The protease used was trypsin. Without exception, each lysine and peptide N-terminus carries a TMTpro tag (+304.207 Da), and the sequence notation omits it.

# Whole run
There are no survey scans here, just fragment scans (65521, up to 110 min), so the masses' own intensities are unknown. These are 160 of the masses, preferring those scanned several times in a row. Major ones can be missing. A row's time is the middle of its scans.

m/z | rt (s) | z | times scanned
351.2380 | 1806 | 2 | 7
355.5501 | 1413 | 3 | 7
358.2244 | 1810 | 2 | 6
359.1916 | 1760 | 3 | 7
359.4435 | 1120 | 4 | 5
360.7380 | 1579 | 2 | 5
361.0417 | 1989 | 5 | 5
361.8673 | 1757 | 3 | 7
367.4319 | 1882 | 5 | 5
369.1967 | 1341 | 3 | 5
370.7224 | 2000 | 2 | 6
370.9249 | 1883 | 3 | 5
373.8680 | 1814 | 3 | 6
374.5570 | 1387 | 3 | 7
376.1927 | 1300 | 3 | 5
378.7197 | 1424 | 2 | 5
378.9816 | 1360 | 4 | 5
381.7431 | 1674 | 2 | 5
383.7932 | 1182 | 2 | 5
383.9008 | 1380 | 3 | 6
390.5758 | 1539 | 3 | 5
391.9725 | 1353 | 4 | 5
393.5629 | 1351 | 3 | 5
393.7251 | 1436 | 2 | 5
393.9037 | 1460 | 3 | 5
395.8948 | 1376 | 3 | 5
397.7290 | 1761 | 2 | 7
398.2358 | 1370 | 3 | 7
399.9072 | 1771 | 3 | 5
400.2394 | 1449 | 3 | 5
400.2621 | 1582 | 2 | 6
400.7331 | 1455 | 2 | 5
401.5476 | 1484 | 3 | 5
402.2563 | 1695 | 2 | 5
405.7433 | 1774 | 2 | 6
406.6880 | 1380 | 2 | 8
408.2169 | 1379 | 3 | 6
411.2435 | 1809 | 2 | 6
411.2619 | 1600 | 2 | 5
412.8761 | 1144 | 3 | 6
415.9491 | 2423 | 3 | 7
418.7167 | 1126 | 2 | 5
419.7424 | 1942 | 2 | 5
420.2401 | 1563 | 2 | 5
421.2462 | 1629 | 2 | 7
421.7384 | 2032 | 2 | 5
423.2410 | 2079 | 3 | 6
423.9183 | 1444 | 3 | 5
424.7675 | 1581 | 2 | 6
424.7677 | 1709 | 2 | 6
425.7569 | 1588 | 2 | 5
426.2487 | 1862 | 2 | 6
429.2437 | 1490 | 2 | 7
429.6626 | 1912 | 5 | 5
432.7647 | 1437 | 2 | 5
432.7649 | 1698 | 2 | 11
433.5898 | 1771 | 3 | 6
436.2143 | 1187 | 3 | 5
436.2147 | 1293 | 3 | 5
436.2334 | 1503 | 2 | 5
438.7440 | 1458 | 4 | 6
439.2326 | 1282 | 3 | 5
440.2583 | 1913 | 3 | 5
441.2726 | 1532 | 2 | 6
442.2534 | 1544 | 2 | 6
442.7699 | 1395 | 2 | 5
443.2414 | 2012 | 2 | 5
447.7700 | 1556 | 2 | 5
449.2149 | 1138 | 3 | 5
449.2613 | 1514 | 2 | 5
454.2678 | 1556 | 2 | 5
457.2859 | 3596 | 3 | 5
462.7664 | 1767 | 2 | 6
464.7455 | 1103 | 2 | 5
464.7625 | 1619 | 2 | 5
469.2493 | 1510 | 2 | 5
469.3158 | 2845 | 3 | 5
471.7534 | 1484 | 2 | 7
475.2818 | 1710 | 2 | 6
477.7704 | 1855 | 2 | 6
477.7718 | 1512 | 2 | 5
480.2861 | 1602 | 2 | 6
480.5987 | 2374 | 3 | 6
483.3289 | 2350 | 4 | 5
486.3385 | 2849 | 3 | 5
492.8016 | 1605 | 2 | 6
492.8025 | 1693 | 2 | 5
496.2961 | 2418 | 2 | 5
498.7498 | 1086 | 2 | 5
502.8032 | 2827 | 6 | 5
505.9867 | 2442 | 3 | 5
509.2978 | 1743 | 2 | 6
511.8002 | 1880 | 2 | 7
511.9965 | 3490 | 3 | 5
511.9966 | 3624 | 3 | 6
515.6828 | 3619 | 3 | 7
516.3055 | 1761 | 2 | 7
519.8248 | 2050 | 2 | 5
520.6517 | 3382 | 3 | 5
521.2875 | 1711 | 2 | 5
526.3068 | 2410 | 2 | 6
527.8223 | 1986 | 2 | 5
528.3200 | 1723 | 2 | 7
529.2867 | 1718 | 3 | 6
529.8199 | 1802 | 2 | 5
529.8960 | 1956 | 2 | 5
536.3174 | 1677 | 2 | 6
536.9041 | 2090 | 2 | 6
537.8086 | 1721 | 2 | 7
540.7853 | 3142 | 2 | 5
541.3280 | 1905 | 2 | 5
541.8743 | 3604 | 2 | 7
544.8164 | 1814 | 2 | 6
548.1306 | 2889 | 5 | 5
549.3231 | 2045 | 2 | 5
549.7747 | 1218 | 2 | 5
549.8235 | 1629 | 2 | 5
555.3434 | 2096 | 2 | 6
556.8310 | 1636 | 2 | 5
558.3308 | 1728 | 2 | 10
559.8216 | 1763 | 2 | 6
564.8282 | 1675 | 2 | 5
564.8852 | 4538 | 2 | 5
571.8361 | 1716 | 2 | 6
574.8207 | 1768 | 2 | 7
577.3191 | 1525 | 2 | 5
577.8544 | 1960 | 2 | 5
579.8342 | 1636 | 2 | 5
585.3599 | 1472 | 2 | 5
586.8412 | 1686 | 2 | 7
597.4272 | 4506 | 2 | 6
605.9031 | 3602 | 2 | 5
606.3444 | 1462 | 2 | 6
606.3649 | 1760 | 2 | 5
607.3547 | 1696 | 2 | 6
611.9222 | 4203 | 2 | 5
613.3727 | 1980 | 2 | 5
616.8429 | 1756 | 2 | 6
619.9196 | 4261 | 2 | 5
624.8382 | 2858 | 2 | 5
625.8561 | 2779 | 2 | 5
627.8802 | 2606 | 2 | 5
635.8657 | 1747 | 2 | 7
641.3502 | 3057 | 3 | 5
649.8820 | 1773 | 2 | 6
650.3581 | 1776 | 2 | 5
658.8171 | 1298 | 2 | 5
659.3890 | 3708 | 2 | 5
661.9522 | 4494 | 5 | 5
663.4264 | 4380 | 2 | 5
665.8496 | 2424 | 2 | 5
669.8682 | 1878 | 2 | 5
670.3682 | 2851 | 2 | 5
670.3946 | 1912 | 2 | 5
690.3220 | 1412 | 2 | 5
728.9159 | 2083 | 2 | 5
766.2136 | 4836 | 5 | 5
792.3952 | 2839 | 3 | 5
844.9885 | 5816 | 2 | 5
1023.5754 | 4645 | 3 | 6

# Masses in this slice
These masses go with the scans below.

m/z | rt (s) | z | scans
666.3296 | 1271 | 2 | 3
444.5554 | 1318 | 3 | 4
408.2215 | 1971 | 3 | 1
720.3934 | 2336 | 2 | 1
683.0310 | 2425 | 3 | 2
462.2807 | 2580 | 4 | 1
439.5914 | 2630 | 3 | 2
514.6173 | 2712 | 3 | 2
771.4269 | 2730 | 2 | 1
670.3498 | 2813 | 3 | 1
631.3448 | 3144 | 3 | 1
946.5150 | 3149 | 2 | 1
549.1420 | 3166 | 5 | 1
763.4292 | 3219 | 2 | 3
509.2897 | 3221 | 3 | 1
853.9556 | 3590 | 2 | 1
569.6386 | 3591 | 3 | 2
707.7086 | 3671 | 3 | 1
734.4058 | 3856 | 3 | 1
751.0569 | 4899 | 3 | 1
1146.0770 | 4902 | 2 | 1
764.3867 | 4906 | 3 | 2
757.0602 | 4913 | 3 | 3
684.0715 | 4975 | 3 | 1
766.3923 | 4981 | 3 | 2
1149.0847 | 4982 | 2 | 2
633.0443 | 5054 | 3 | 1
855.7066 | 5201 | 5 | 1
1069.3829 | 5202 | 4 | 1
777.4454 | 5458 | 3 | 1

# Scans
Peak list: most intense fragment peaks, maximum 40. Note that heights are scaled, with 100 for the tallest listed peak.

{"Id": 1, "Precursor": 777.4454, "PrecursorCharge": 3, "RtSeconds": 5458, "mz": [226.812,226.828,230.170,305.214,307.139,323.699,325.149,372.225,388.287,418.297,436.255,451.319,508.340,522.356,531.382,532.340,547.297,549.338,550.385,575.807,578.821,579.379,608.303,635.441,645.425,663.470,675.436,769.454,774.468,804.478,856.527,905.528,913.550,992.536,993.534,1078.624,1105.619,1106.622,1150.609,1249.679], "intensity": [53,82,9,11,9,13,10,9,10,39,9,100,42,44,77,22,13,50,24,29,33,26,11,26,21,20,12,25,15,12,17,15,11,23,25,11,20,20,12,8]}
Candidates, best first: {"SLGIETMGGVMTTLIAK": 0.99}
Assignments: 305.214 -> intact tag, 451.319 -> y_1, 522.356 -> y_2, 635.441 -> y_3, 675.436 -> b_4, 804.478 -> b_5, 905.528 -> b_6, 1150.609 -> b_9, 1249.679 -> b_10

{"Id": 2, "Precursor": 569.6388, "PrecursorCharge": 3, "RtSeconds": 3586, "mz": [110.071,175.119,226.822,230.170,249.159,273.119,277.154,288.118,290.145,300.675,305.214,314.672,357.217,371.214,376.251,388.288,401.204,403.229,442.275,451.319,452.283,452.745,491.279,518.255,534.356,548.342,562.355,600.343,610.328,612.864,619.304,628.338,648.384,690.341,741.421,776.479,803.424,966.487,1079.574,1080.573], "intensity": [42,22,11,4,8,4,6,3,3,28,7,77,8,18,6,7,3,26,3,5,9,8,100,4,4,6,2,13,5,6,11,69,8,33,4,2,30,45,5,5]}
Candidates, best first: {"ADHIYLATDLDR": 0.99}
Assignments: 110.071 -> H immonium, 175.119 -> y_1, 249.159 -> internal-IY-CO, 273.119 -> y_2-NH3, 277.154 -> internal-IY, 288.118 -> internal-ATD, 290.145 -> y_2, 305.214 -> intact tag, 314.672 -> b_3²⁺, 371.214 -> b_4²⁺, 376.251 -> b_1, 401.204 -> internal-LATD, 403.229 -> y_3, 452.745 -> b_5²⁺, 491.279 -> b_2, 518.255 -> y_4, 600.343 -> a_3, 610.328 -> b_3-H2O, 619.304 -> y_5, 628.338 -> b_3, 690.341 -> y_6, 741.421 -> b_4, 803.424 -> y_7, 966.487 -> y_8, 1079.574 -> y_9, 1080.573 -> y_9 isotope

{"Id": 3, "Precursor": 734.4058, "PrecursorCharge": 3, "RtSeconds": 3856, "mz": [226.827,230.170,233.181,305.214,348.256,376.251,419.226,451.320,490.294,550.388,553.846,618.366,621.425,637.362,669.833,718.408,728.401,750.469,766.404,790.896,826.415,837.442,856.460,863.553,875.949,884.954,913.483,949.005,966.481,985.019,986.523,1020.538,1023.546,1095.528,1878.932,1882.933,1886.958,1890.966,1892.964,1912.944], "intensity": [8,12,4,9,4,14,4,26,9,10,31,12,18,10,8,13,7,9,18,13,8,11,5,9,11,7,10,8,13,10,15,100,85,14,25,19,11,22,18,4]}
Candidates, best first: {"ANFEAEESRLEAVK": 0.99}
Assignments: 305.214 -> intact tag, 348.256 -> a_1, 376.251 -> b_1, 451.320 -> y_1, 490.294 -> b_2, 550.388 -> y_2, 553.846 -> y_7²⁺, 618.366 -> y_8²⁺, 621.425 -> y_3, 637.362 -> b_3, 669.833 -> b_9²⁺, 718.408 -> y_10²⁺, 728.401 -> p-H2O³⁺, 750.469 -> y_4, 766.404 -> b_4, 790.896 -> b_11²⁺, 826.415 -> b_12²⁺, 837.442 -> b_5, 856.460 -> y_12²⁺, 863.553 -> y_5, 875.949 -> b_13²⁺, 913.483 -> y_13²⁺, 966.481 -> b_6, 1095.528 -> b_7

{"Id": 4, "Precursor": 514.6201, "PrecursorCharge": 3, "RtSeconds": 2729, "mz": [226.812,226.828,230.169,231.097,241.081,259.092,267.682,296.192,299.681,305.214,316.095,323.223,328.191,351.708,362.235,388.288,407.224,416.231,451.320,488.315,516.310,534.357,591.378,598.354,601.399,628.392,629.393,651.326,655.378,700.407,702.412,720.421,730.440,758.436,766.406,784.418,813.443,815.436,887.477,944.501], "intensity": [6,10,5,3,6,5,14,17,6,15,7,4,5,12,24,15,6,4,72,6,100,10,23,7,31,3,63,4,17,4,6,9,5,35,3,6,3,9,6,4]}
Candidates, best first: {"GPGLEEGM[+15.9949]K": 0.99}
Assignments: 231.097 -> internal-EE-CO, 241.081 -> internal-EE-H2O, 259.092 -> internal-EE, 267.682 -> y_2-CH4SO²⁺, 296.192 -> y_3-CH4SO²⁺, 299.681 -> y_2²⁺, 305.214 -> intact tag, 328.191 -> y_3²⁺, 362.235 -> b_1, 451.320 -> y_1, 488.315 -> a_3, 516.310 -> b_3, 534.357 -> y_2-CH4SO, 591.378 -> y_3-CH4SO, 598.354 -> y_2, 601.399 -> a_4, 629.393 -> b_4, 655.378 -> y_3, 720.421 -> y_4-CH4SO, 730.440 -> a_5, 758.436 -> b_5, 766.406 -> y_4-H2O, 784.418 -> y_4, 887.477 -> b_6, 944.501 -> b_7

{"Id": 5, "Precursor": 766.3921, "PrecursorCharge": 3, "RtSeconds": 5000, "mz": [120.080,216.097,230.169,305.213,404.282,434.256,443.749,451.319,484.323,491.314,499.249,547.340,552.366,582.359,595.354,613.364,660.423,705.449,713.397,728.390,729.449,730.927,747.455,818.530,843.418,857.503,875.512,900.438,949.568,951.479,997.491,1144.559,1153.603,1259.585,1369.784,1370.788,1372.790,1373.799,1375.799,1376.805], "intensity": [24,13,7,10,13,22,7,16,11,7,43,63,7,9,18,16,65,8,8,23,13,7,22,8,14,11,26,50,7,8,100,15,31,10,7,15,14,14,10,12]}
Candidates, best first: {"ELLSQYDFPGDDT[+27.9949]PIVR": 0.90}
Assignments: 120.080 -> F immonium, 216.097 -> internal-SQ, 305.213 -> intact tag, 434.256 -> b_1, 484.323 -> y_4, 499.249 -> y_9²⁺, 547.340 -> b_2, 595.354 -> y_5-H2O, 613.364 -> y_5, 660.423 -> b_3, 728.390 -> y_6, 729.449 -> b_4-H2O, 747.455 -> b_4, 843.418 -> y_7, 857.503 -> b_5-H2O, 875.512 -> b_5, 900.438 -> y_8, 997.491 -> y_9, 1144.559 -> y_10, 1153.603 -> b_7, 1259.585 -> y_11

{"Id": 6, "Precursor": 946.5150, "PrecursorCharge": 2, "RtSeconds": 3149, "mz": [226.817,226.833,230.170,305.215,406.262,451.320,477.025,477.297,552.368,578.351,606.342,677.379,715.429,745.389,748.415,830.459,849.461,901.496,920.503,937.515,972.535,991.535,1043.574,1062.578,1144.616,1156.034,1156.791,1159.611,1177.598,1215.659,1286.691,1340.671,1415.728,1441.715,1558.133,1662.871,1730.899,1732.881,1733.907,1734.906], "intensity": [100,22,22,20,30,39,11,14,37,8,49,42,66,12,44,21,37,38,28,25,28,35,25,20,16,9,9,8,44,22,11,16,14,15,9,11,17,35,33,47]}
Candidates, best first: {"TAEAATAAADYTK": 0.99}
Assignments: 305.215 -> intact tag, 406.262 -> b_1, 451.320 -> y_1, 477.297 -> b_2, 552.368 -> y_2, 578.351 -> a_3, 606.342 -> b_3, 677.379 -> b_4, 715.429 -> y_3, 748.415 -> b_5, 830.459 -> y_4, 849.461 -> b_6, 901.496 -> y_5, 920.503 -> b_7, 937.515 -> p-H2O²⁺, 972.535 -> y_6, 991.535 -> b_8, 1043.574 -> y_7, 1062.578 -> b_9, 1144.616 -> y_8, 1177.598 -> b_10, 1215.659 -> y_9, 1286.691 -> y_10, 1340.671 -> b_11, 1415.728 -> y_11, 1441.715 -> b_12

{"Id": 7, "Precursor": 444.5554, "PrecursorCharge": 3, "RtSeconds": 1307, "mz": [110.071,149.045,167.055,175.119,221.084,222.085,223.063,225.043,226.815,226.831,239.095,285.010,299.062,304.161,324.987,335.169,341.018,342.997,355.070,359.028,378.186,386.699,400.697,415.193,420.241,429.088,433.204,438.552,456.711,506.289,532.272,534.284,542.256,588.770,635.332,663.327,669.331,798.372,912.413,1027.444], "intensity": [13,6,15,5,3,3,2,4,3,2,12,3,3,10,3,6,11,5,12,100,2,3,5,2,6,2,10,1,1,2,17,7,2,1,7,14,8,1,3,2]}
Candidates, best first: {"DNEHVEER": 0.99}
Assignments: 110.071 -> H immonium, 175.119 -> y_1, 304.161 -> y_2, 335.169 -> y_5²⁺, 400.697 -> b_4²⁺, 415.193 -> y_3-H2O, 420.241 -> b_1, 433.204 -> y_3, 438.552 -> p-H2O³⁺, 456.711 -> y_7²⁺, 506.289 -> a_2, 532.272 -> y_4, 534.284 -> b_2, 635.332 -> a_3, 663.327 -> b_3, 669.331 -> y_5, 798.372 -> y_6, 912.413 -> y_7

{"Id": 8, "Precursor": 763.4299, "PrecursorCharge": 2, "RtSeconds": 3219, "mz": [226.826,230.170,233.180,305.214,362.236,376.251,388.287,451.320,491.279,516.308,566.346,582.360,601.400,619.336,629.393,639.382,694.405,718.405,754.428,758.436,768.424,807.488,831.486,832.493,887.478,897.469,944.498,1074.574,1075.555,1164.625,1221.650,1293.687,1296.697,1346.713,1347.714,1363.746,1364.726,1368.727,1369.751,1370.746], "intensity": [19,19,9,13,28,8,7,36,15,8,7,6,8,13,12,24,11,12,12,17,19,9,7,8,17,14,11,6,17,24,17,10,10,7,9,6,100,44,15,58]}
Relative to scan 4, the neutral mass is about 15.99 Da lighter. The peaks in common include that scan's b_1, b_3, b_4, b_5, b_6, b_7 and y_1. Shifted by that mass: that scan's y_2 to 582.360, y_3 to 639.382, y_4 to 768.424.
Candidates, best first: {"GPGLEEGMK": 0.99}
Assignments: 305.214 -> intact tag, 362.236 -> b_1, 451.320 -> y_1, 516.308 -> b_3, 582.360 -> y_2, 601.400 -> a_4, 629.393 -> b_4, 639.382 -> y_3, 754.428 -> p-H2O²⁺, 758.436 -> b_5, 768.424 -> y_4, 887.478 -> b_6, 897.469 -> y_5, 944.498 -> b_7, 1164.625 -> y_8
Looks chimeric with: ADQVLQDK [z=2] - 491.279 -> b_2, 566.346 -> y_2, 619.336 -> b_3, 694.405 -> y_3, 718.405 -> b_4, 807.488 -> y_4, 831.486 -> b_5, 1074.574 -> b_7

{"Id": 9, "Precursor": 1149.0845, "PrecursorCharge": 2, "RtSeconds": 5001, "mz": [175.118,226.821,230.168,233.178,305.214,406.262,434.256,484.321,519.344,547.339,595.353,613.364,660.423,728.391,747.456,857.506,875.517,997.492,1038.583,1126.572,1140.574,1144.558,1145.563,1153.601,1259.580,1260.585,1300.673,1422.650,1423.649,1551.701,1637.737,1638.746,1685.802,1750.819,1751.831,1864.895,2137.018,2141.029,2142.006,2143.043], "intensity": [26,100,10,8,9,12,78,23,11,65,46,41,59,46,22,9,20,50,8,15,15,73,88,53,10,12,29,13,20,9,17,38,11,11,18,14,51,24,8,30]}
Same neutral mass as scan 5, in a different charge state and at about the same time. The peaks in common include that scan's b_5, b_7, y_4, y_5, y_6, y_9, y_10 and y_11.
Candidates, best first: {"ELLSQYDFPGDDT[+27.9949]PIVR": 0.90}
Assignments: 175.118 -> y_1, 305.214 -> intact tag, 406.262 -> a_1, 434.256 -> b_1, 484.321 -> y_4, 519.344 -> a_2, 547.339 -> b_2, 595.353 -> y_5-H2O, 613.364 -> y_5, 660.423 -> b_3, 728.391 -> y_6, 747.456 -> b_4, 857.506 -> b_5-H2O, 875.517 -> b_5, 997.492 -> y_9, 1038.583 -> b_6, 1140.574 -> p-NH3²⁺, 1144.558 -> y_10, 1145.563 -> y_10 isotope, 1153.601 -> b_7, 1259.580 -> y_11, 1260.585 -> y_11 isotope, 1300.673 -> b_8, 1422.650 -> y_12, 1423.649 -> y_12 isotope, 1637.737 -> y_14, 1750.819 -> y_15, 1751.831 -> y_15 isotope

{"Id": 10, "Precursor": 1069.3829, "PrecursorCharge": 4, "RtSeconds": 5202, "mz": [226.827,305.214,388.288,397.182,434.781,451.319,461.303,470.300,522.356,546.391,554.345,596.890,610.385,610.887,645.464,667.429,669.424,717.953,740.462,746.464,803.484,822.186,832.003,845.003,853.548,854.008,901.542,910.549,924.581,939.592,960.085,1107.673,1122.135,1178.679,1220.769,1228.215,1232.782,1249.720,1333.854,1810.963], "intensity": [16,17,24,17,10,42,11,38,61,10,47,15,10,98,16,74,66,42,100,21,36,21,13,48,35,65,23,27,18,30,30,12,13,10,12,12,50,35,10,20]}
Candidates, best first: {"KMAPALLTGNTIVIKPSEFTPNNAIAFAK": 0.99}
Assignments: 305.214 -> intact tag, 397.182 -> internal-PNNA, 434.781 -> b_2²⁺, 451.319 -> y_1, 470.300 -> b_3²⁺, 522.356 -> y_2, 546.391 -> internal-IK, 554.345 -> b_5²⁺, 610.887 -> b_6²⁺, 645.464 -> internal-VIK, 667.429 -> b_7²⁺, 669.424 -> y_3, 717.953 -> b_8²⁺, 740.462 -> y_4, 746.464 -> b_9²⁺, 803.484 -> b_10²⁺, 822.186 -> b_15³⁺, 845.003 -> b_11-H2O²⁺, 853.548 -> y_5, 854.008 -> b_11²⁺, 901.542 -> b_12-H2O²⁺, 910.549 -> b_12²⁺, 924.581 -> y_6, 939.592 -> b_3, 960.085 -> b_13²⁺, 1107.673 -> b_5, 1122.135 -> y_15²⁺, 1178.679 -> y_16²⁺, 1220.769 -> b_6, 1228.215 -> y_17²⁺, 1232.782 -> b_15²⁺, 1249.720 -> y_9, 1333.854 -> b_7, 1810.963 -> y_14

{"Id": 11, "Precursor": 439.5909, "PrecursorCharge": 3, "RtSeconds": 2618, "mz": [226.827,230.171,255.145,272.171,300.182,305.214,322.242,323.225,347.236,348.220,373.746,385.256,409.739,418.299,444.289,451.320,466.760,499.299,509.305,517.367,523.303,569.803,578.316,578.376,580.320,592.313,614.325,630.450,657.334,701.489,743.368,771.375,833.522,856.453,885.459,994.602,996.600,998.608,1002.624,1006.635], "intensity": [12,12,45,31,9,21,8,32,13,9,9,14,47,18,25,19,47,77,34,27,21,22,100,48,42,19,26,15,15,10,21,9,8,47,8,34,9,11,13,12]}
Candidates, best first: {"RLEDNLPR": 0.99}
Assignments: 255.145 -> y_2-NH3, 272.171 -> y_2, 305.214 -> intact tag, 385.256 -> y_3, 409.739 -> b_4²⁺, 466.760 -> b_5²⁺, 499.299 -> y_4, 523.303 -> b_6²⁺, 614.325 -> y_5, 743.368 -> y_6, 856.453 -> y_7

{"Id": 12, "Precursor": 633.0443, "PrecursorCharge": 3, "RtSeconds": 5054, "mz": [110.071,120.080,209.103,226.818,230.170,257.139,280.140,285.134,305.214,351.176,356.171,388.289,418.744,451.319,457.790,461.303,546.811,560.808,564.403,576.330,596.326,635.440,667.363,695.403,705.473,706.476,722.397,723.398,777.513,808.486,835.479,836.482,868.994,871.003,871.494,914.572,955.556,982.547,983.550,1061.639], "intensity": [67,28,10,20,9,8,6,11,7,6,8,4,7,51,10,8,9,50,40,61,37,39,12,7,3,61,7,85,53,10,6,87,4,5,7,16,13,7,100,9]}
Candidates, best first: {"GVDFIFHAAALK": 0.99}
Assignments: 110.071 -> H immonium, 120.080 -> F immonium, 209.103 -> internal-HA, 257.139 -> internal-FH-CO, 280.140 -> internal-HAA, 285.134 -> internal-FH, 305.214 -> intact tag, 351.176 -> internal-HAAA, 356.171 -> internal-FHA, 451.319 -> y_1, 457.790 -> y_6²⁺, 461.303 -> b_2, 560.808 -> b_7²⁺, 564.403 -> y_2, 576.330 -> b_3, 596.326 -> b_8²⁺, 635.440 -> y_3, 667.363 -> b_10²⁺, 695.403 -> a_4, 706.476 -> y_4, 723.398 -> b_4, 777.513 -> y_5, 808.486 -> a_5, 836.482 -> b_5, 914.572 -> y_6, 955.556 -> a_6, 983.550 -> b_6, 1061.639 -> y_7

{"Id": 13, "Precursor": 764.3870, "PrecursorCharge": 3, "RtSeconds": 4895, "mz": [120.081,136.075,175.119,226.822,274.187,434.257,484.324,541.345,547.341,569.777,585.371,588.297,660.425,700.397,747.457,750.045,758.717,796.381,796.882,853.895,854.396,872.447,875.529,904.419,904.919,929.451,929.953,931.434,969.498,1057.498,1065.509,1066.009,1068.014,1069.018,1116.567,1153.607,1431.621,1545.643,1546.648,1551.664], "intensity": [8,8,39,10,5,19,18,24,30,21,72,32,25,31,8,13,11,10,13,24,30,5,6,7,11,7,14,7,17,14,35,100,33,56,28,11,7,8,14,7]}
Relative to scan 9, the neutral mass is about 6.02 Da lighter. Recurring here: that scan's b_1, b_2, b_3, b_4, y_1 and y_4.
Candidates, best first: {"ELLSQYDFPGDDTPIVR + a sodium ion in place of a proton (+21.982 Da) (site open)": 0.90}
Assignments: 120.081 -> F immonium, 136.075 -> Y immonium, 175.119 -> y_1, 274.187 -> y_2, 434.257 -> b_1, 484.324 -> y_4, 547.341 -> b_2, 585.371 -> y_5, 660.425 -> b_3, 700.397 -> y_6, 747.457 -> b_4, 758.717 -> p-NH3³⁺, 872.447 -> y_8, 929.451 -> y_16²⁺, 929.953 -> y_16²⁺ isotope, 969.498 -> y_9, 1116.567 -> y_10

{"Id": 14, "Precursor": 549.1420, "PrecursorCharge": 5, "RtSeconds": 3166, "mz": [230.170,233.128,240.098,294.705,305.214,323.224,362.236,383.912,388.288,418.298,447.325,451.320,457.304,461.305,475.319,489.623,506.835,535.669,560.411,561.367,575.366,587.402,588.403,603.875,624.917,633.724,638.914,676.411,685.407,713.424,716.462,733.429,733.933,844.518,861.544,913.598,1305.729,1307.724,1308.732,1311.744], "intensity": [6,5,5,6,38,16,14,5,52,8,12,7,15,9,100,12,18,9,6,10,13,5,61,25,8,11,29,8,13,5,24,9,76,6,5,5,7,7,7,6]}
Candidates, best first: unassigned

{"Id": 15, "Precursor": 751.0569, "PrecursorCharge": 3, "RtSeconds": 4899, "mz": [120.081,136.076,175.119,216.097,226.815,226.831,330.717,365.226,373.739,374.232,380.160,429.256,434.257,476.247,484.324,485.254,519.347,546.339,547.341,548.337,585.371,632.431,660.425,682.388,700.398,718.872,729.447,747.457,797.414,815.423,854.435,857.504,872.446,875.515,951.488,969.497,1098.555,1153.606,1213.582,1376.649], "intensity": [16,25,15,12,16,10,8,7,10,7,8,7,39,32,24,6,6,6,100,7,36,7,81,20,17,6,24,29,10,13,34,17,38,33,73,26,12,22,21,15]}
Compared with scan 13, this peptide measures about 39.99 Da lighter. Shared peaks include scan 13's b_1, b_2, b_3, b_4, y_1, y_4, y_5 and y_6.
Candidates, best first: {"ELLSQYDFPGD[-18.0106]DTPIVR": 0.55, "ELLSQYDFPGDD[-18.0106]TPIVR": 0.10}
Assignments (top candidate): 120.081 -> F immonium, 136.076 -> Y immonium, 175.119 -> y_1, 216.097 -> internal-SQ, 434.257 -> b_1, 476.247 -> y_9²⁺, 484.324 -> y_4, 519.347 -> a_2, 547.341 -> b_2, 585.371 -> y_5, 632.431 -> a_3, 660.425 -> b_3, 682.388 -> y_6-H2O, 700.398 -> y_6, 729.447 -> b_4-H2O, 747.457 -> b_4, 797.414 -> y_7, 854.435 -> y_8, 857.504 -> b_5-H2O, 875.515 -> b_5, 951.488 -> y_9, 1098.555 -> y_10, 1153.606 -> b_7, 1213.582 -> y_11, 1376.649 -> y_12

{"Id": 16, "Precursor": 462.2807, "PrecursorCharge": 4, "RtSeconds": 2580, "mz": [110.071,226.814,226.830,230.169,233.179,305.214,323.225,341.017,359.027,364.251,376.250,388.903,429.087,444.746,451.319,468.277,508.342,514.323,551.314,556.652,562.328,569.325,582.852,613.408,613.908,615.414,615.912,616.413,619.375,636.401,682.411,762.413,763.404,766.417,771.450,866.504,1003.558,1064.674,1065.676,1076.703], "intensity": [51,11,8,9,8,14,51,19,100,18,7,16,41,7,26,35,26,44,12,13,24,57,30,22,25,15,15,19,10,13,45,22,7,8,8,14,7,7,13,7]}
Candidates, best first: no confident match

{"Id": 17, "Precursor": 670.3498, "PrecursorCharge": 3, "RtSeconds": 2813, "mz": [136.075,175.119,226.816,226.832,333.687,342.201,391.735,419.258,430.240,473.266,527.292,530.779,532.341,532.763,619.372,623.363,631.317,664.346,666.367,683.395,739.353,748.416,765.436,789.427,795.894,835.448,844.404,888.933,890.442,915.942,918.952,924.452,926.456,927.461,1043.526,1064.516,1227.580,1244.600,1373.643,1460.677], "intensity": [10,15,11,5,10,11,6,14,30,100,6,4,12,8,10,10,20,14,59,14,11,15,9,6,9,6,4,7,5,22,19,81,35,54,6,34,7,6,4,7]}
Candidates, best first: {"NLSESNDYVPRPASR": 0.99}
Assignments: 136.075 -> Y immonium, 175.119 -> y_1, 333.687 -> y_6-NH3²⁺, 342.201 -> y_6²⁺, 391.735 -> y_7²⁺, 419.258 -> b_1, 430.240 -> y_4, 473.266 -> y_8²⁺, 530.779 -> y_9²⁺, 532.341 -> b_2, 619.372 -> b_3, 631.317 -> y_11²⁺, 664.346 -> p-H2O³⁺, 666.367 -> y_6-NH3, 683.395 -> y_6, 739.353 -> y_13²⁺, 748.416 -> b_4, 765.436 -> y_7-NH3, 795.894 -> y_14²⁺, 835.448 -> b_5, 1043.526 -> y_9-NH3, 1064.516 -> b_7, 1227.580 -> b_8, 1244.600 -> y_11-NH3, 1373.643 -> y_12-NH3, 1460.677 -> y_13-NH3

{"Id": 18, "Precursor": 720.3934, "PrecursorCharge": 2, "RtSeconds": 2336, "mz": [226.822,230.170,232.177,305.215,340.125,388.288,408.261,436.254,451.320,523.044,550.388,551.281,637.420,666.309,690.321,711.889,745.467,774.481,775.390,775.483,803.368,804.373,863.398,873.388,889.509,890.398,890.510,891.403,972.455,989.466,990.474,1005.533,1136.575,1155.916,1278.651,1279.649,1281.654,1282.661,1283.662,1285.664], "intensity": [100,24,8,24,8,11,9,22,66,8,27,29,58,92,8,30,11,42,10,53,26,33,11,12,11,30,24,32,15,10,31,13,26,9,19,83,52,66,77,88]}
Candidates, best first: {"MDDHSVK": 0.99}
Assignments: 305.215 -> intact tag, 340.125 -> internal-DHS, 408.261 -> a_1, 436.254 -> b_1, 451.320 -> y_1, 550.388 -> y_2, 551.281 -> b_2, 637.420 -> y_3, 666.309 -> b_3, 774.481 -> y_4, 803.368 -> b_4, 889.509 -> y_5, 890.398 -> b_5, 891.403 -> b_5 isotope, 989.466 -> b_6

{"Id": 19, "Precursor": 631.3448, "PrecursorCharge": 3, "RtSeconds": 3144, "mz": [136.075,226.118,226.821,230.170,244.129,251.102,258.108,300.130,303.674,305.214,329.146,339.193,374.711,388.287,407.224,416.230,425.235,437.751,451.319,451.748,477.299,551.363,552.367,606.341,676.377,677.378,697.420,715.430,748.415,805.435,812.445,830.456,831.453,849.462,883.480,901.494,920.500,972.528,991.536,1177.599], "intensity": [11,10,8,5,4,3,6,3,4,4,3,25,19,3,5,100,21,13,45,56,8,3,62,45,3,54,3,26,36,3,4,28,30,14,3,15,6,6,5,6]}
The same neutral mass as scan 6, at another charge and at about the same time. The peaks in common include scan 6's b_8, b_10, y_1, y_2, y_3, y_4, y_5 and y_6.
Candidates, best first: {"TAEAATAAADYTK": 0.99}
Assignments: 136.075 -> Y immonium, 226.118 -> internal-AAT-H2O, 244.129 -> internal-AAT, 258.108 -> internal-AAD, 305.214 -> intact tag, 329.146 -> internal-AAAD, 451.319 -> y_1, 477.299 -> b_2, 552.367 -> y_2, 606.341 -> b_3, 677.378 -> b_4, 697.420 -> y_3-H2O, 715.430 -> y_3, 748.415 -> b_5, 812.445 -> y_4-H2O, 830.456 -> y_4, 831.453 -> b_6-H2O, 849.462 -> b_6, 883.480 -> y_5-H2O, 901.494 -> y_5, 920.500 -> b_7, 972.528 -> y_6, 991.536 -> b_8, 1177.599 -> b_10

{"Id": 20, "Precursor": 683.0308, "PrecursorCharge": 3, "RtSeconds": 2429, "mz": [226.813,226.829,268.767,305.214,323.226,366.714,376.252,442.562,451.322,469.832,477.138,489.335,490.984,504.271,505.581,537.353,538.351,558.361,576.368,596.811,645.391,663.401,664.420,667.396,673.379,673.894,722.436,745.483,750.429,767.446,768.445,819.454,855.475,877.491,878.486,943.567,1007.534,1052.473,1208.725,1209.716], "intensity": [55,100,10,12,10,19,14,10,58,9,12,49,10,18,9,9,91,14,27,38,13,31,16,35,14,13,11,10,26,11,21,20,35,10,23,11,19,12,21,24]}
Candidates, best first: {"AISSSQENASTESK": 0.99}
Assignments: 305.214 -> intact tag, 376.252 -> b_1, 451.322 -> y_1, 489.335 -> b_2, 538.351 -> y_2, 558.361 -> b_3-H2O, 576.368 -> b_3, 645.391 -> b_4-H2O, 663.401 -> b_4, 667.396 -> y_3, 722.436 -> a_5, 750.429 -> b_5, 768.445 -> y_4, 855.475 -> y_5, 878.486 -> b_6, 1007.534 -> b_7

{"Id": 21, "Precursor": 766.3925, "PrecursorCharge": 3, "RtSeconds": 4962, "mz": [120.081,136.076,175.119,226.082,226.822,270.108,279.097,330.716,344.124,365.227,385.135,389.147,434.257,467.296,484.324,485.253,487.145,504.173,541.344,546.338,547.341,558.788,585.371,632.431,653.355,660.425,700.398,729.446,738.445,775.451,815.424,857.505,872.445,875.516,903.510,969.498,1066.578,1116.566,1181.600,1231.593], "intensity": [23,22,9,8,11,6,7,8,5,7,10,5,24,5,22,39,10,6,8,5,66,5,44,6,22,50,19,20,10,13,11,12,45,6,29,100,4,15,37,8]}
Same precursor as scan 5. A modification may sit on another residue here, which would move the fragments between the two sites. The peaks in common include that scan's b_1, b_2, b_3 and y_4.
Candidates, best first: {"ELLS[+27.9949]QYDFPGDDTPIVR": 0.80}
Assignments: 120.081 -> F immonium, 136.076 -> Y immonium, 175.119 -> y_1, 270.108 -> internal-PGD, 279.097 -> internal-YD, 385.135 -> internal-PGDD, 434.257 -> b_1, 467.296 -> y_4-NH3, 484.324 -> y_4, 485.253 -> y_9²⁺, 547.341 -> b_2, 558.788 -> y_10²⁺, 585.371 -> y_5, 632.431 -> a_3, 660.425 -> b_3, 700.398 -> y_6, 775.451 -> b_4, 815.424 -> y_7, 872.445 -> y_8, 875.516 -> a_5, 903.510 -> b_5, 969.498 -> y_9, 1066.578 -> b_6, 1116.566 -> y_10, 1181.600 -> b_7, 1231.593 -> y_11

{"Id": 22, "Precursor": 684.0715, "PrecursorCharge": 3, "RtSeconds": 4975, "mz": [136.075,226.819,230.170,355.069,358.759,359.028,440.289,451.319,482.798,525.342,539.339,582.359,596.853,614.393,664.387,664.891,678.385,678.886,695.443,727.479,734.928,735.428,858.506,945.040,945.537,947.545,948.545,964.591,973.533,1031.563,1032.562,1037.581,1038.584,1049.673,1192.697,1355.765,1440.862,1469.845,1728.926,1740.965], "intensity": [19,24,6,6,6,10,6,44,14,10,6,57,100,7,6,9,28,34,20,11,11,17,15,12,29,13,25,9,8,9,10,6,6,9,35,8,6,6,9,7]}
Candidates, best first: {"RVALYGIDYLMK": 0.99}
Assignments: 136.075 -> Y immonium, 451.319 -> y_1, 482.798 -> b_6²⁺, 539.339 -> b_7²⁺, 582.359 -> y_2, 596.853 -> b_8²⁺, 614.393 -> b_3-NH3, 678.385 -> b_9²⁺, 678.886 -> b_9²⁺ isotope, 695.443 -> y_3, 727.479 -> b_4-NH3, 734.928 -> b_10²⁺, 735.428 -> b_10²⁺ isotope, 858.506 -> y_4, 964.591 -> b_6, 973.533 -> y_5, 1192.697 -> b_8, 1355.765 -> b_9

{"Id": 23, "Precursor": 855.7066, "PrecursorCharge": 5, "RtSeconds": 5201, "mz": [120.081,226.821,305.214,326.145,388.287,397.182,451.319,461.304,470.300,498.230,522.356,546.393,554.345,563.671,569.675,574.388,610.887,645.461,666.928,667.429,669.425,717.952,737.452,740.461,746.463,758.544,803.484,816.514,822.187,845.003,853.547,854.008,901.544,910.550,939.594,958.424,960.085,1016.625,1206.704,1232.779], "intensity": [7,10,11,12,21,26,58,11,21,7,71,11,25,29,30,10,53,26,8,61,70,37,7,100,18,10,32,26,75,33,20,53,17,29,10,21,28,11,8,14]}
Same neutral mass as scan 10, at another charge and at about the same time. Recurring here: scan 10's b_13²⁺, b_15²⁺, b_15³⁺, y_1, y_2, y_3, y_4 and y_5.
Candidates, best first: {"KMAPALLTGNTIVIKPSEFTPNNAIAFAK": 0.99}
Assignments: 120.081 -> F immonium, 305.214 -> intact tag, 326.145 -> internal-PNN, 397.182 -> internal-PNNA, 451.319 -> y_1, 470.300 -> b_3²⁺, 522.356 -> y_2, 546.393 -> internal-IK, 554.345 -> b_5²⁺, 610.887 -> b_6²⁺, 645.461 -> internal-VIK, 667.429 -> b_7²⁺, 669.425 -> y_3, 717.952 -> b_8²⁺, 737.452 -> b_9-H2O²⁺, 740.461 -> y_4, 746.463 -> b_9²⁺, 758.544 -> internal-IVIK, 803.484 -> b_10²⁺, 822.187 -> b_15³⁺, 845.003 -> b_11-H2O²⁺, 853.547 -> y_5, 854.008 -> b_11²⁺, 901.544 -> b_12-H2O²⁺, 910.550 -> b_12²⁺, 939.594 -> b_3, 960.085 -> b_13²⁺, 1016.625 -> b_14²⁺, 1232.779 -> b_15²⁺

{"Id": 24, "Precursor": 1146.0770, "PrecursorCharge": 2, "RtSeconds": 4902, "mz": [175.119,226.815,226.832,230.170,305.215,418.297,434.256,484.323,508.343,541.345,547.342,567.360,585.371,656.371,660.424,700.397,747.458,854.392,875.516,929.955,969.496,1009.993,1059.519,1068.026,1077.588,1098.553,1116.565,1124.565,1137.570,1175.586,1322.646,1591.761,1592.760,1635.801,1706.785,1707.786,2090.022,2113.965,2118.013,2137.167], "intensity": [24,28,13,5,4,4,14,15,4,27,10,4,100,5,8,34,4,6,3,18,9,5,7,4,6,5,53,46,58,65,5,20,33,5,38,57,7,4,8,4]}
The same neutral mass as scan 13, in a different charge state and at about the same time. Shared peaks include scan 13's b_3, b_4, y_1, y_4, y_5, y_6, y_9 and y_10.
Candidates, best first: {"ELLSQYDFPGDDTPIVR, carrying a sodium ion in place of a proton (+21.982 Da) at an undetermined site": 0.90}
Assignments: 175.119 -> y_1, 305.215 -> intact tag, 434.256 -> b_1, 484.323 -> y_4, 547.342 -> b_2, 567.360 -> y_5-H2O, 585.371 -> y_5, 660.424 -> b_3, 700.397 -> y_6, 747.458 -> b_4, 875.516 -> b_5, 969.496 -> y_9, 1098.553 -> y_10-H2O, 1116.565 -> y_10, 1137.570 -> p-NH3²⁺, 1175.586 -> b_7, 1322.646 -> b_8, 1591.761 -> b_11, 1592.760 -> b_11 isotope, 1706.785 -> b_12, 1707.786 -> b_12 isotope

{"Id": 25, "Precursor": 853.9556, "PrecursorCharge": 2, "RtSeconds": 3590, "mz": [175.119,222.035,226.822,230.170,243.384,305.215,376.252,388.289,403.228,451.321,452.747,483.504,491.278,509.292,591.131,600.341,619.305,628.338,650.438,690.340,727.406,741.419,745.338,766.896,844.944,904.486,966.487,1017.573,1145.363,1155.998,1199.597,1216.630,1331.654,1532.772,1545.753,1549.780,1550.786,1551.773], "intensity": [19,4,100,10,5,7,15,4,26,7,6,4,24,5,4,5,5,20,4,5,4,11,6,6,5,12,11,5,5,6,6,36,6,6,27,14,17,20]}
Same neutral mass as scan 2, at another charge and at about the same time. Recurring here: that scan's b_2, b_3, b_4, y_1, y_3, y_5, y_6 and y_8.
Candidates, best first: {"ADHIYLATDLDR": 0.99}
Assignments: 175.119 -> y_1, 305.215 -> intact tag, 376.252 -> b_1, 403.228 -> y_3, 491.278 -> b_2, 509.292 -> b_6²⁺, 600.341 -> a_3, 619.305 -> y_5, 628.338 -> b_3, 690.340 -> y_6, 741.419 -> b_4, 766.896 -> b_11²⁺, 844.944 -> p-H2O²⁺, 904.486 -> b_5, 966.487 -> y_8, 1017.573 -> b_6, 1199.597 -> y_10-NH3, 1216.630 -> y_10, 1331.654 -> y_11, 1532.772 -> b_11

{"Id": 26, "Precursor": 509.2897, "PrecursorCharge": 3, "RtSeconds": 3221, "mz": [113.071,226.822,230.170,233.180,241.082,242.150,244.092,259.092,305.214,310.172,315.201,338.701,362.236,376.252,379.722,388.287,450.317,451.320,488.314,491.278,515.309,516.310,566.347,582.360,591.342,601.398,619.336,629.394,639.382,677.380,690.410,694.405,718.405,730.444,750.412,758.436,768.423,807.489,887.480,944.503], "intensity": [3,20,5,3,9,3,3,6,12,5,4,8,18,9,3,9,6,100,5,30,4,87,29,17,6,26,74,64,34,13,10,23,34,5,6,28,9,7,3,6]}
Same neutral mass as scan 8, in a different charge state and at about the same time. Recurring here: scan 8's b_4, b_5, b_6, b_7, y_1, y_2, y_3 and y_4.
Candidates, best first: {"GPGLEEGMK": 0.99}
Assignments: 241.082 -> internal-EE-H2O, 259.092 -> internal-EE, 305.214 -> intact tag, 362.236 -> b_1, 451.320 -> y_1, 488.314 -> a_3, 516.310 -> b_3, 582.360 -> y_2, 601.398 -> a_4, 629.394 -> b_4, 639.382 -> y_3, 730.444 -> a_5, 750.412 -> y_4-H2O, 758.436 -> b_5, 768.423 -> y_4, 887.480 -> b_6, 944.503 -> b_7
Looks chimeric with: ADQVLQDK [z=3] - 491.278 -> b_2, 566.347 -> y_2, 619.336 -> b_3, 694.405 -> y_3, 718.405 -> b_4, 807.489 -> y_4

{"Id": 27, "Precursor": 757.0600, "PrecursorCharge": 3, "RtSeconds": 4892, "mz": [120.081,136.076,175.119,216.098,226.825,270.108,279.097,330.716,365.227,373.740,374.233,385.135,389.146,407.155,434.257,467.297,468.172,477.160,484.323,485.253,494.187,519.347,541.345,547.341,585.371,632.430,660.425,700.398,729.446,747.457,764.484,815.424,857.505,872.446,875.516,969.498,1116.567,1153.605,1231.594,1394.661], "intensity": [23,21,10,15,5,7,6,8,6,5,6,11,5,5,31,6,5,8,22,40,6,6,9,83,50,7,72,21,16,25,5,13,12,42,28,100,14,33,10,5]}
Against scan 13, this peptide measures about 21.98 Da lighter. Shared peaks include scan 13's b_4, y_1, y_4, y_5, y_6, y_8, y_9 and y_10.
Candidates, best first: {"ELLSQYDFPGDDTPIVR": 0.99}
Assignments: 120.081 -> F immonium, 136.076 -> Y immonium, 175.119 -> y_1, 216.098 -> internal-SQ, 270.108 -> internal-PGD, 279.097 -> internal-YD, 385.135 -> internal-PGDD, 407.155 -> internal-QYD, 434.257 -> b_1, 467.297 -> y_4-NH3, 484.323 -> y_4, 485.253 -> y_9²⁺, 494.187 -> internal-SQYD, 519.347 -> a_2, 547.341 -> b_2, 585.371 -> y_5, 632.430 -> a_3, 660.425 -> b_3, 700.398 -> y_6, 729.446 -> b_4-H2O, 747.457 -> b_4, 815.424 -> y_7, 857.505 -> b_5-H2O, 872.446 -> y_8, 875.516 -> b_5, 969.498 -> y_9, 1116.567 -> y_10, 1153.605 -> b_7, 1231.594 -> y_11, 1394.661 -> y_12

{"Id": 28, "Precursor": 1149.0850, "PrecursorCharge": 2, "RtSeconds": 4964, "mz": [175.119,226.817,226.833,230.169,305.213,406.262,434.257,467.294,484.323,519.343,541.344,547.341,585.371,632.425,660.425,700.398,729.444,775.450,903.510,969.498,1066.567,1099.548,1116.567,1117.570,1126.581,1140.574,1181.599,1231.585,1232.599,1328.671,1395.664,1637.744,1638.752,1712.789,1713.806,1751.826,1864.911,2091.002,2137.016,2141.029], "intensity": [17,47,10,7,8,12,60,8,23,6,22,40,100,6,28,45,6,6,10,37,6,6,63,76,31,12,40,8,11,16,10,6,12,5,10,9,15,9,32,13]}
Same neutral mass as scan 5, in a different charge state. A modification may sit on another residue here, which would move the fragments between the two sites. Recurring here: scan 5's b_1, b_2, b_3 and y_4.
Candidates, best first: {"ELLS[+27.9949]QYDFPGDDTPIVR": 0.90}
Assignments: 175.119 -> y_1, 305.213 -> intact tag, 406.262 -> a_1, 434.257 -> b_1, 467.294 -> y_4-NH3, 484.323 -> y_4, 519.343 -> a_2, 547.341 -> b_2, 585.371 -> y_5, 632.425 -> a_3, 660.425 -> b_3, 700.398 -> y_6, 775.450 -> b_4, 903.510 -> b_5, 969.498 -> y_9, 1066.567 -> b_6, 1099.548 -> y_10-NH3, 1116.567 -> y_10, 1117.570 -> y_10 isotope, 1140.574 -> p-NH3²⁺, 1181.599 -> b_7, 1231.585 -> y_11, 1232.599 -> y_11 isotope, 1328.671 -> b_8, 1637.744 -> y_14, 1712.789 -> b_12, 1713.806 -> b_12 isotope

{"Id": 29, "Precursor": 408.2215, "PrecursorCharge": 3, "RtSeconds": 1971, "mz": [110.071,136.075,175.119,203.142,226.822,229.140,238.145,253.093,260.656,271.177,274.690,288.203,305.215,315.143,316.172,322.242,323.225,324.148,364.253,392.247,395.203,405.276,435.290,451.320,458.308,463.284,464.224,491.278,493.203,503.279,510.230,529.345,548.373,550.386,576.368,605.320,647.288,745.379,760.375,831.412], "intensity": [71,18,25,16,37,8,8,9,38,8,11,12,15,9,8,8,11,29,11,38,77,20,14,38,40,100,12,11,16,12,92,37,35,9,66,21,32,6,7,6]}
Candidates, best first: {"SALHN[+0.9840]GYR": 0.99}
Assignments: 110.071 -> H immonium, 136.075 -> Y immonium, 175.119 -> y_1, 253.093 -> internal-HN[+0.9840], 305.215 -> intact tag, 324.148 -> y_5²⁺, 364.253 -> a_1, 392.247 -> b_1, 395.203 -> y_3, 435.290 -> a_2, 463.284 -> b_2, 493.203 -> y_4-NH3, 510.230 -> y_4, 548.373 -> a_3, 576.368 -> b_3, 647.288 -> y_5, 760.375 -> y_6, 831.412 -> y_7

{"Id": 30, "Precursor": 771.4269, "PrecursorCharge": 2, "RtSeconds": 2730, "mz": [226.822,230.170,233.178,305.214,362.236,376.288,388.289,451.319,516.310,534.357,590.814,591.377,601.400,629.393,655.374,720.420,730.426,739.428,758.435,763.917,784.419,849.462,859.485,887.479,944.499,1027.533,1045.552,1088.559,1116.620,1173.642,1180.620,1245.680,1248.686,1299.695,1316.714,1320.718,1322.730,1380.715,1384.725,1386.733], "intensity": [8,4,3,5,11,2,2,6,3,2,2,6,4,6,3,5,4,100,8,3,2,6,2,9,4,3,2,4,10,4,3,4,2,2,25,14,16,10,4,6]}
Same neutral mass as scan 4, at another charge and at about the same time. Shared peaks include scan 4's b_3, b_4, b_5, b_6, b_7, y_1, y_3 and y_4.
Candidates, best first: {"GPGLEEGM[+15.9949]K": 0.99}
Assignments: 305.214 -> intact tag, 362.236 -> b_1, 451.319 -> y_1, 516.310 -> b_3, 534.357 -> y_2-CH4SO, 590.814 -> y_8²⁺, 591.377 -> y_3-CH4SO, 601.400 -> a_4, 629.393 -> b_4, 655.374 -> y_3, 720.420 -> y_4-CH4SO, 739.428 -> p-CH4SO²⁺, 758.435 -> b_5, 784.419 -> y_4, 849.462 -> y_5-CH4SO, 859.485 -> a_6, 887.479 -> b_6, 944.499 -> b_7, 1027.533 -> b_8-CH4SO, 1116.620 -> y_8-CH4SO, 1180.620 -> y_8

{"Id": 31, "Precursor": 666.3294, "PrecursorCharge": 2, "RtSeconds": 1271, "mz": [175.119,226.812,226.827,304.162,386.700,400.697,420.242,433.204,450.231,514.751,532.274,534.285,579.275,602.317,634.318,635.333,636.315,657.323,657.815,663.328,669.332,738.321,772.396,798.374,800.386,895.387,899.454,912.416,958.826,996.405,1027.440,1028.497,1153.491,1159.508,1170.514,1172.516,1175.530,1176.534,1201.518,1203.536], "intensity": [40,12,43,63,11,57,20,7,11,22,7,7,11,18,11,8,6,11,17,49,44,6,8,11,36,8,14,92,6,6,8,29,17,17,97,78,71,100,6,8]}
The same neutral mass as scan 7, in a different charge state. Shared peaks include that scan's b_4²⁺, y_1, y_2, y_3, y_4, y_5, y_6 and y_7.
Candidates, best first: {"DNEHVEER": 0.99}
Assignments: 175.119 -> y_1, 304.162 -> y_2, 400.697 -> b_4²⁺, 420.242 -> b_1, 433.204 -> y_3, 450.231 -> b_5²⁺, 514.751 -> b_6²⁺, 532.274 -> y_4, 534.285 -> b_2, 579.275 -> b_7²⁺, 635.333 -> a_3, 657.323 -> p-H2O²⁺, 657.815 -> p-NH3²⁺, 663.328 -> b_3, 669.332 -> y_5, 772.396 -> a_4, 798.374 -> y_6, 800.386 -> b_4, 895.387 -> y_7-NH3, 899.454 -> b_5, 912.416 -> y_7, 1028.497 -> b_6

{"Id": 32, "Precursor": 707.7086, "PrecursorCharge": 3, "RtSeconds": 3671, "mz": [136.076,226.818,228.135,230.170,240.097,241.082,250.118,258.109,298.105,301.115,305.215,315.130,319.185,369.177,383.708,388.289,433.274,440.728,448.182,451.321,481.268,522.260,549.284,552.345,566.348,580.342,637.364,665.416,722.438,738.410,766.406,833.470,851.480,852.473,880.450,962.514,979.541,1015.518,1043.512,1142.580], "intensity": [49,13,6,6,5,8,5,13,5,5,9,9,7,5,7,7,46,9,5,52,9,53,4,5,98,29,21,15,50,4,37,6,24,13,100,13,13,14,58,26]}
Candidates, best first: {"QFGENYVQEGVDK": 0.99}
Assignments: 136.076 -> Y immonium, 228.135 -> internal-VQ, 240.097 -> internal-QE-H2O, 258.109 -> internal-QE, 301.115 -> internal-GEN, 305.215 -> intact tag, 315.130 -> internal-QEG, 433.274 -> b_1, 448.182 -> internal-FGEN, 451.321 -> y_1, 481.268 -> y_6-H2O²⁺, 552.345 -> a_2, 566.348 -> y_2, 580.342 -> b_2, 637.364 -> b_3, 665.416 -> y_3, 722.438 -> y_4, 738.410 -> a_4, 766.406 -> b_4, 833.470 -> y_5-H2O, 851.480 -> y_5, 880.450 -> b_5, 962.514 -> y_6-NH3, 979.541 -> y_6, 1015.518 -> a_6, 1043.512 -> b_6, 1142.580 -> b_7

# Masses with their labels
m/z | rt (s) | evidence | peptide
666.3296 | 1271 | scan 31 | DNEHVEER
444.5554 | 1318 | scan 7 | DNEHVEER
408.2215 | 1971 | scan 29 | SALHN[+0.9840]GYR
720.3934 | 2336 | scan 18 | MDDHSVK
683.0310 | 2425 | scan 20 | AISSSQENASTESK
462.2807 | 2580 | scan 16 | unknown
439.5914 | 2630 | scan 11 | RLEDNLPR
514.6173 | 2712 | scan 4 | GPGLEEGM[+15.9949]K
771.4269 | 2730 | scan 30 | GPGLEEGM[+15.9949]K
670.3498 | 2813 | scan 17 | NLSESNDYVPRPASR
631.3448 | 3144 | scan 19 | TAEAATAAADYTK
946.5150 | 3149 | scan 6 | TAEAATAAADYTK
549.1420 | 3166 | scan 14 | unknown
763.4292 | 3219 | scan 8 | GPGLEEGMK
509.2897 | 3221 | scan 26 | GPGLEEGMK
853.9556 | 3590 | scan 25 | ADHIYLATDLDR
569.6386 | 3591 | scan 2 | ADHIYLATDLDR
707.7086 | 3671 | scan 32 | QFGENYVQEGVDK
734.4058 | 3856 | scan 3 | ANFEAEESRLEAVK
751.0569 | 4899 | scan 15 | ELLSQYDFPGD[-18.0106]DTPIVR (uncertain)
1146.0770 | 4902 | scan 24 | ELLSQYDFPGDDTPIVR, carrying a sodium ion in place of a proton (+21.982 Da) at an undetermined site
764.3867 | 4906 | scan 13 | ELLSQYDFPGDDTPIVR + a sodium ion in place of a proton (+21.982 Da) (site open)
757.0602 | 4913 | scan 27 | ELLSQYDFPGDDTPIVR
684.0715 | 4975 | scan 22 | RVALYGIDYLMK
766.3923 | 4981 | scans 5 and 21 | ELLSQYDFPGDDT[+27.9949]PIVR
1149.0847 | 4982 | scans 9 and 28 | ELLSQYDFPGDDT[+27.9949]PIVR
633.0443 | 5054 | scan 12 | GVDFIFHAAALK
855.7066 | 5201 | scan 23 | KMAPALLTGNTIVIKPSEFTPNNAIAFAK
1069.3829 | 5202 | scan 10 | KMAPALLTGNTIVIKPSEFTPNNAIAFAK
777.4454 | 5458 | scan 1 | SLGIETMGGVMTTLIAK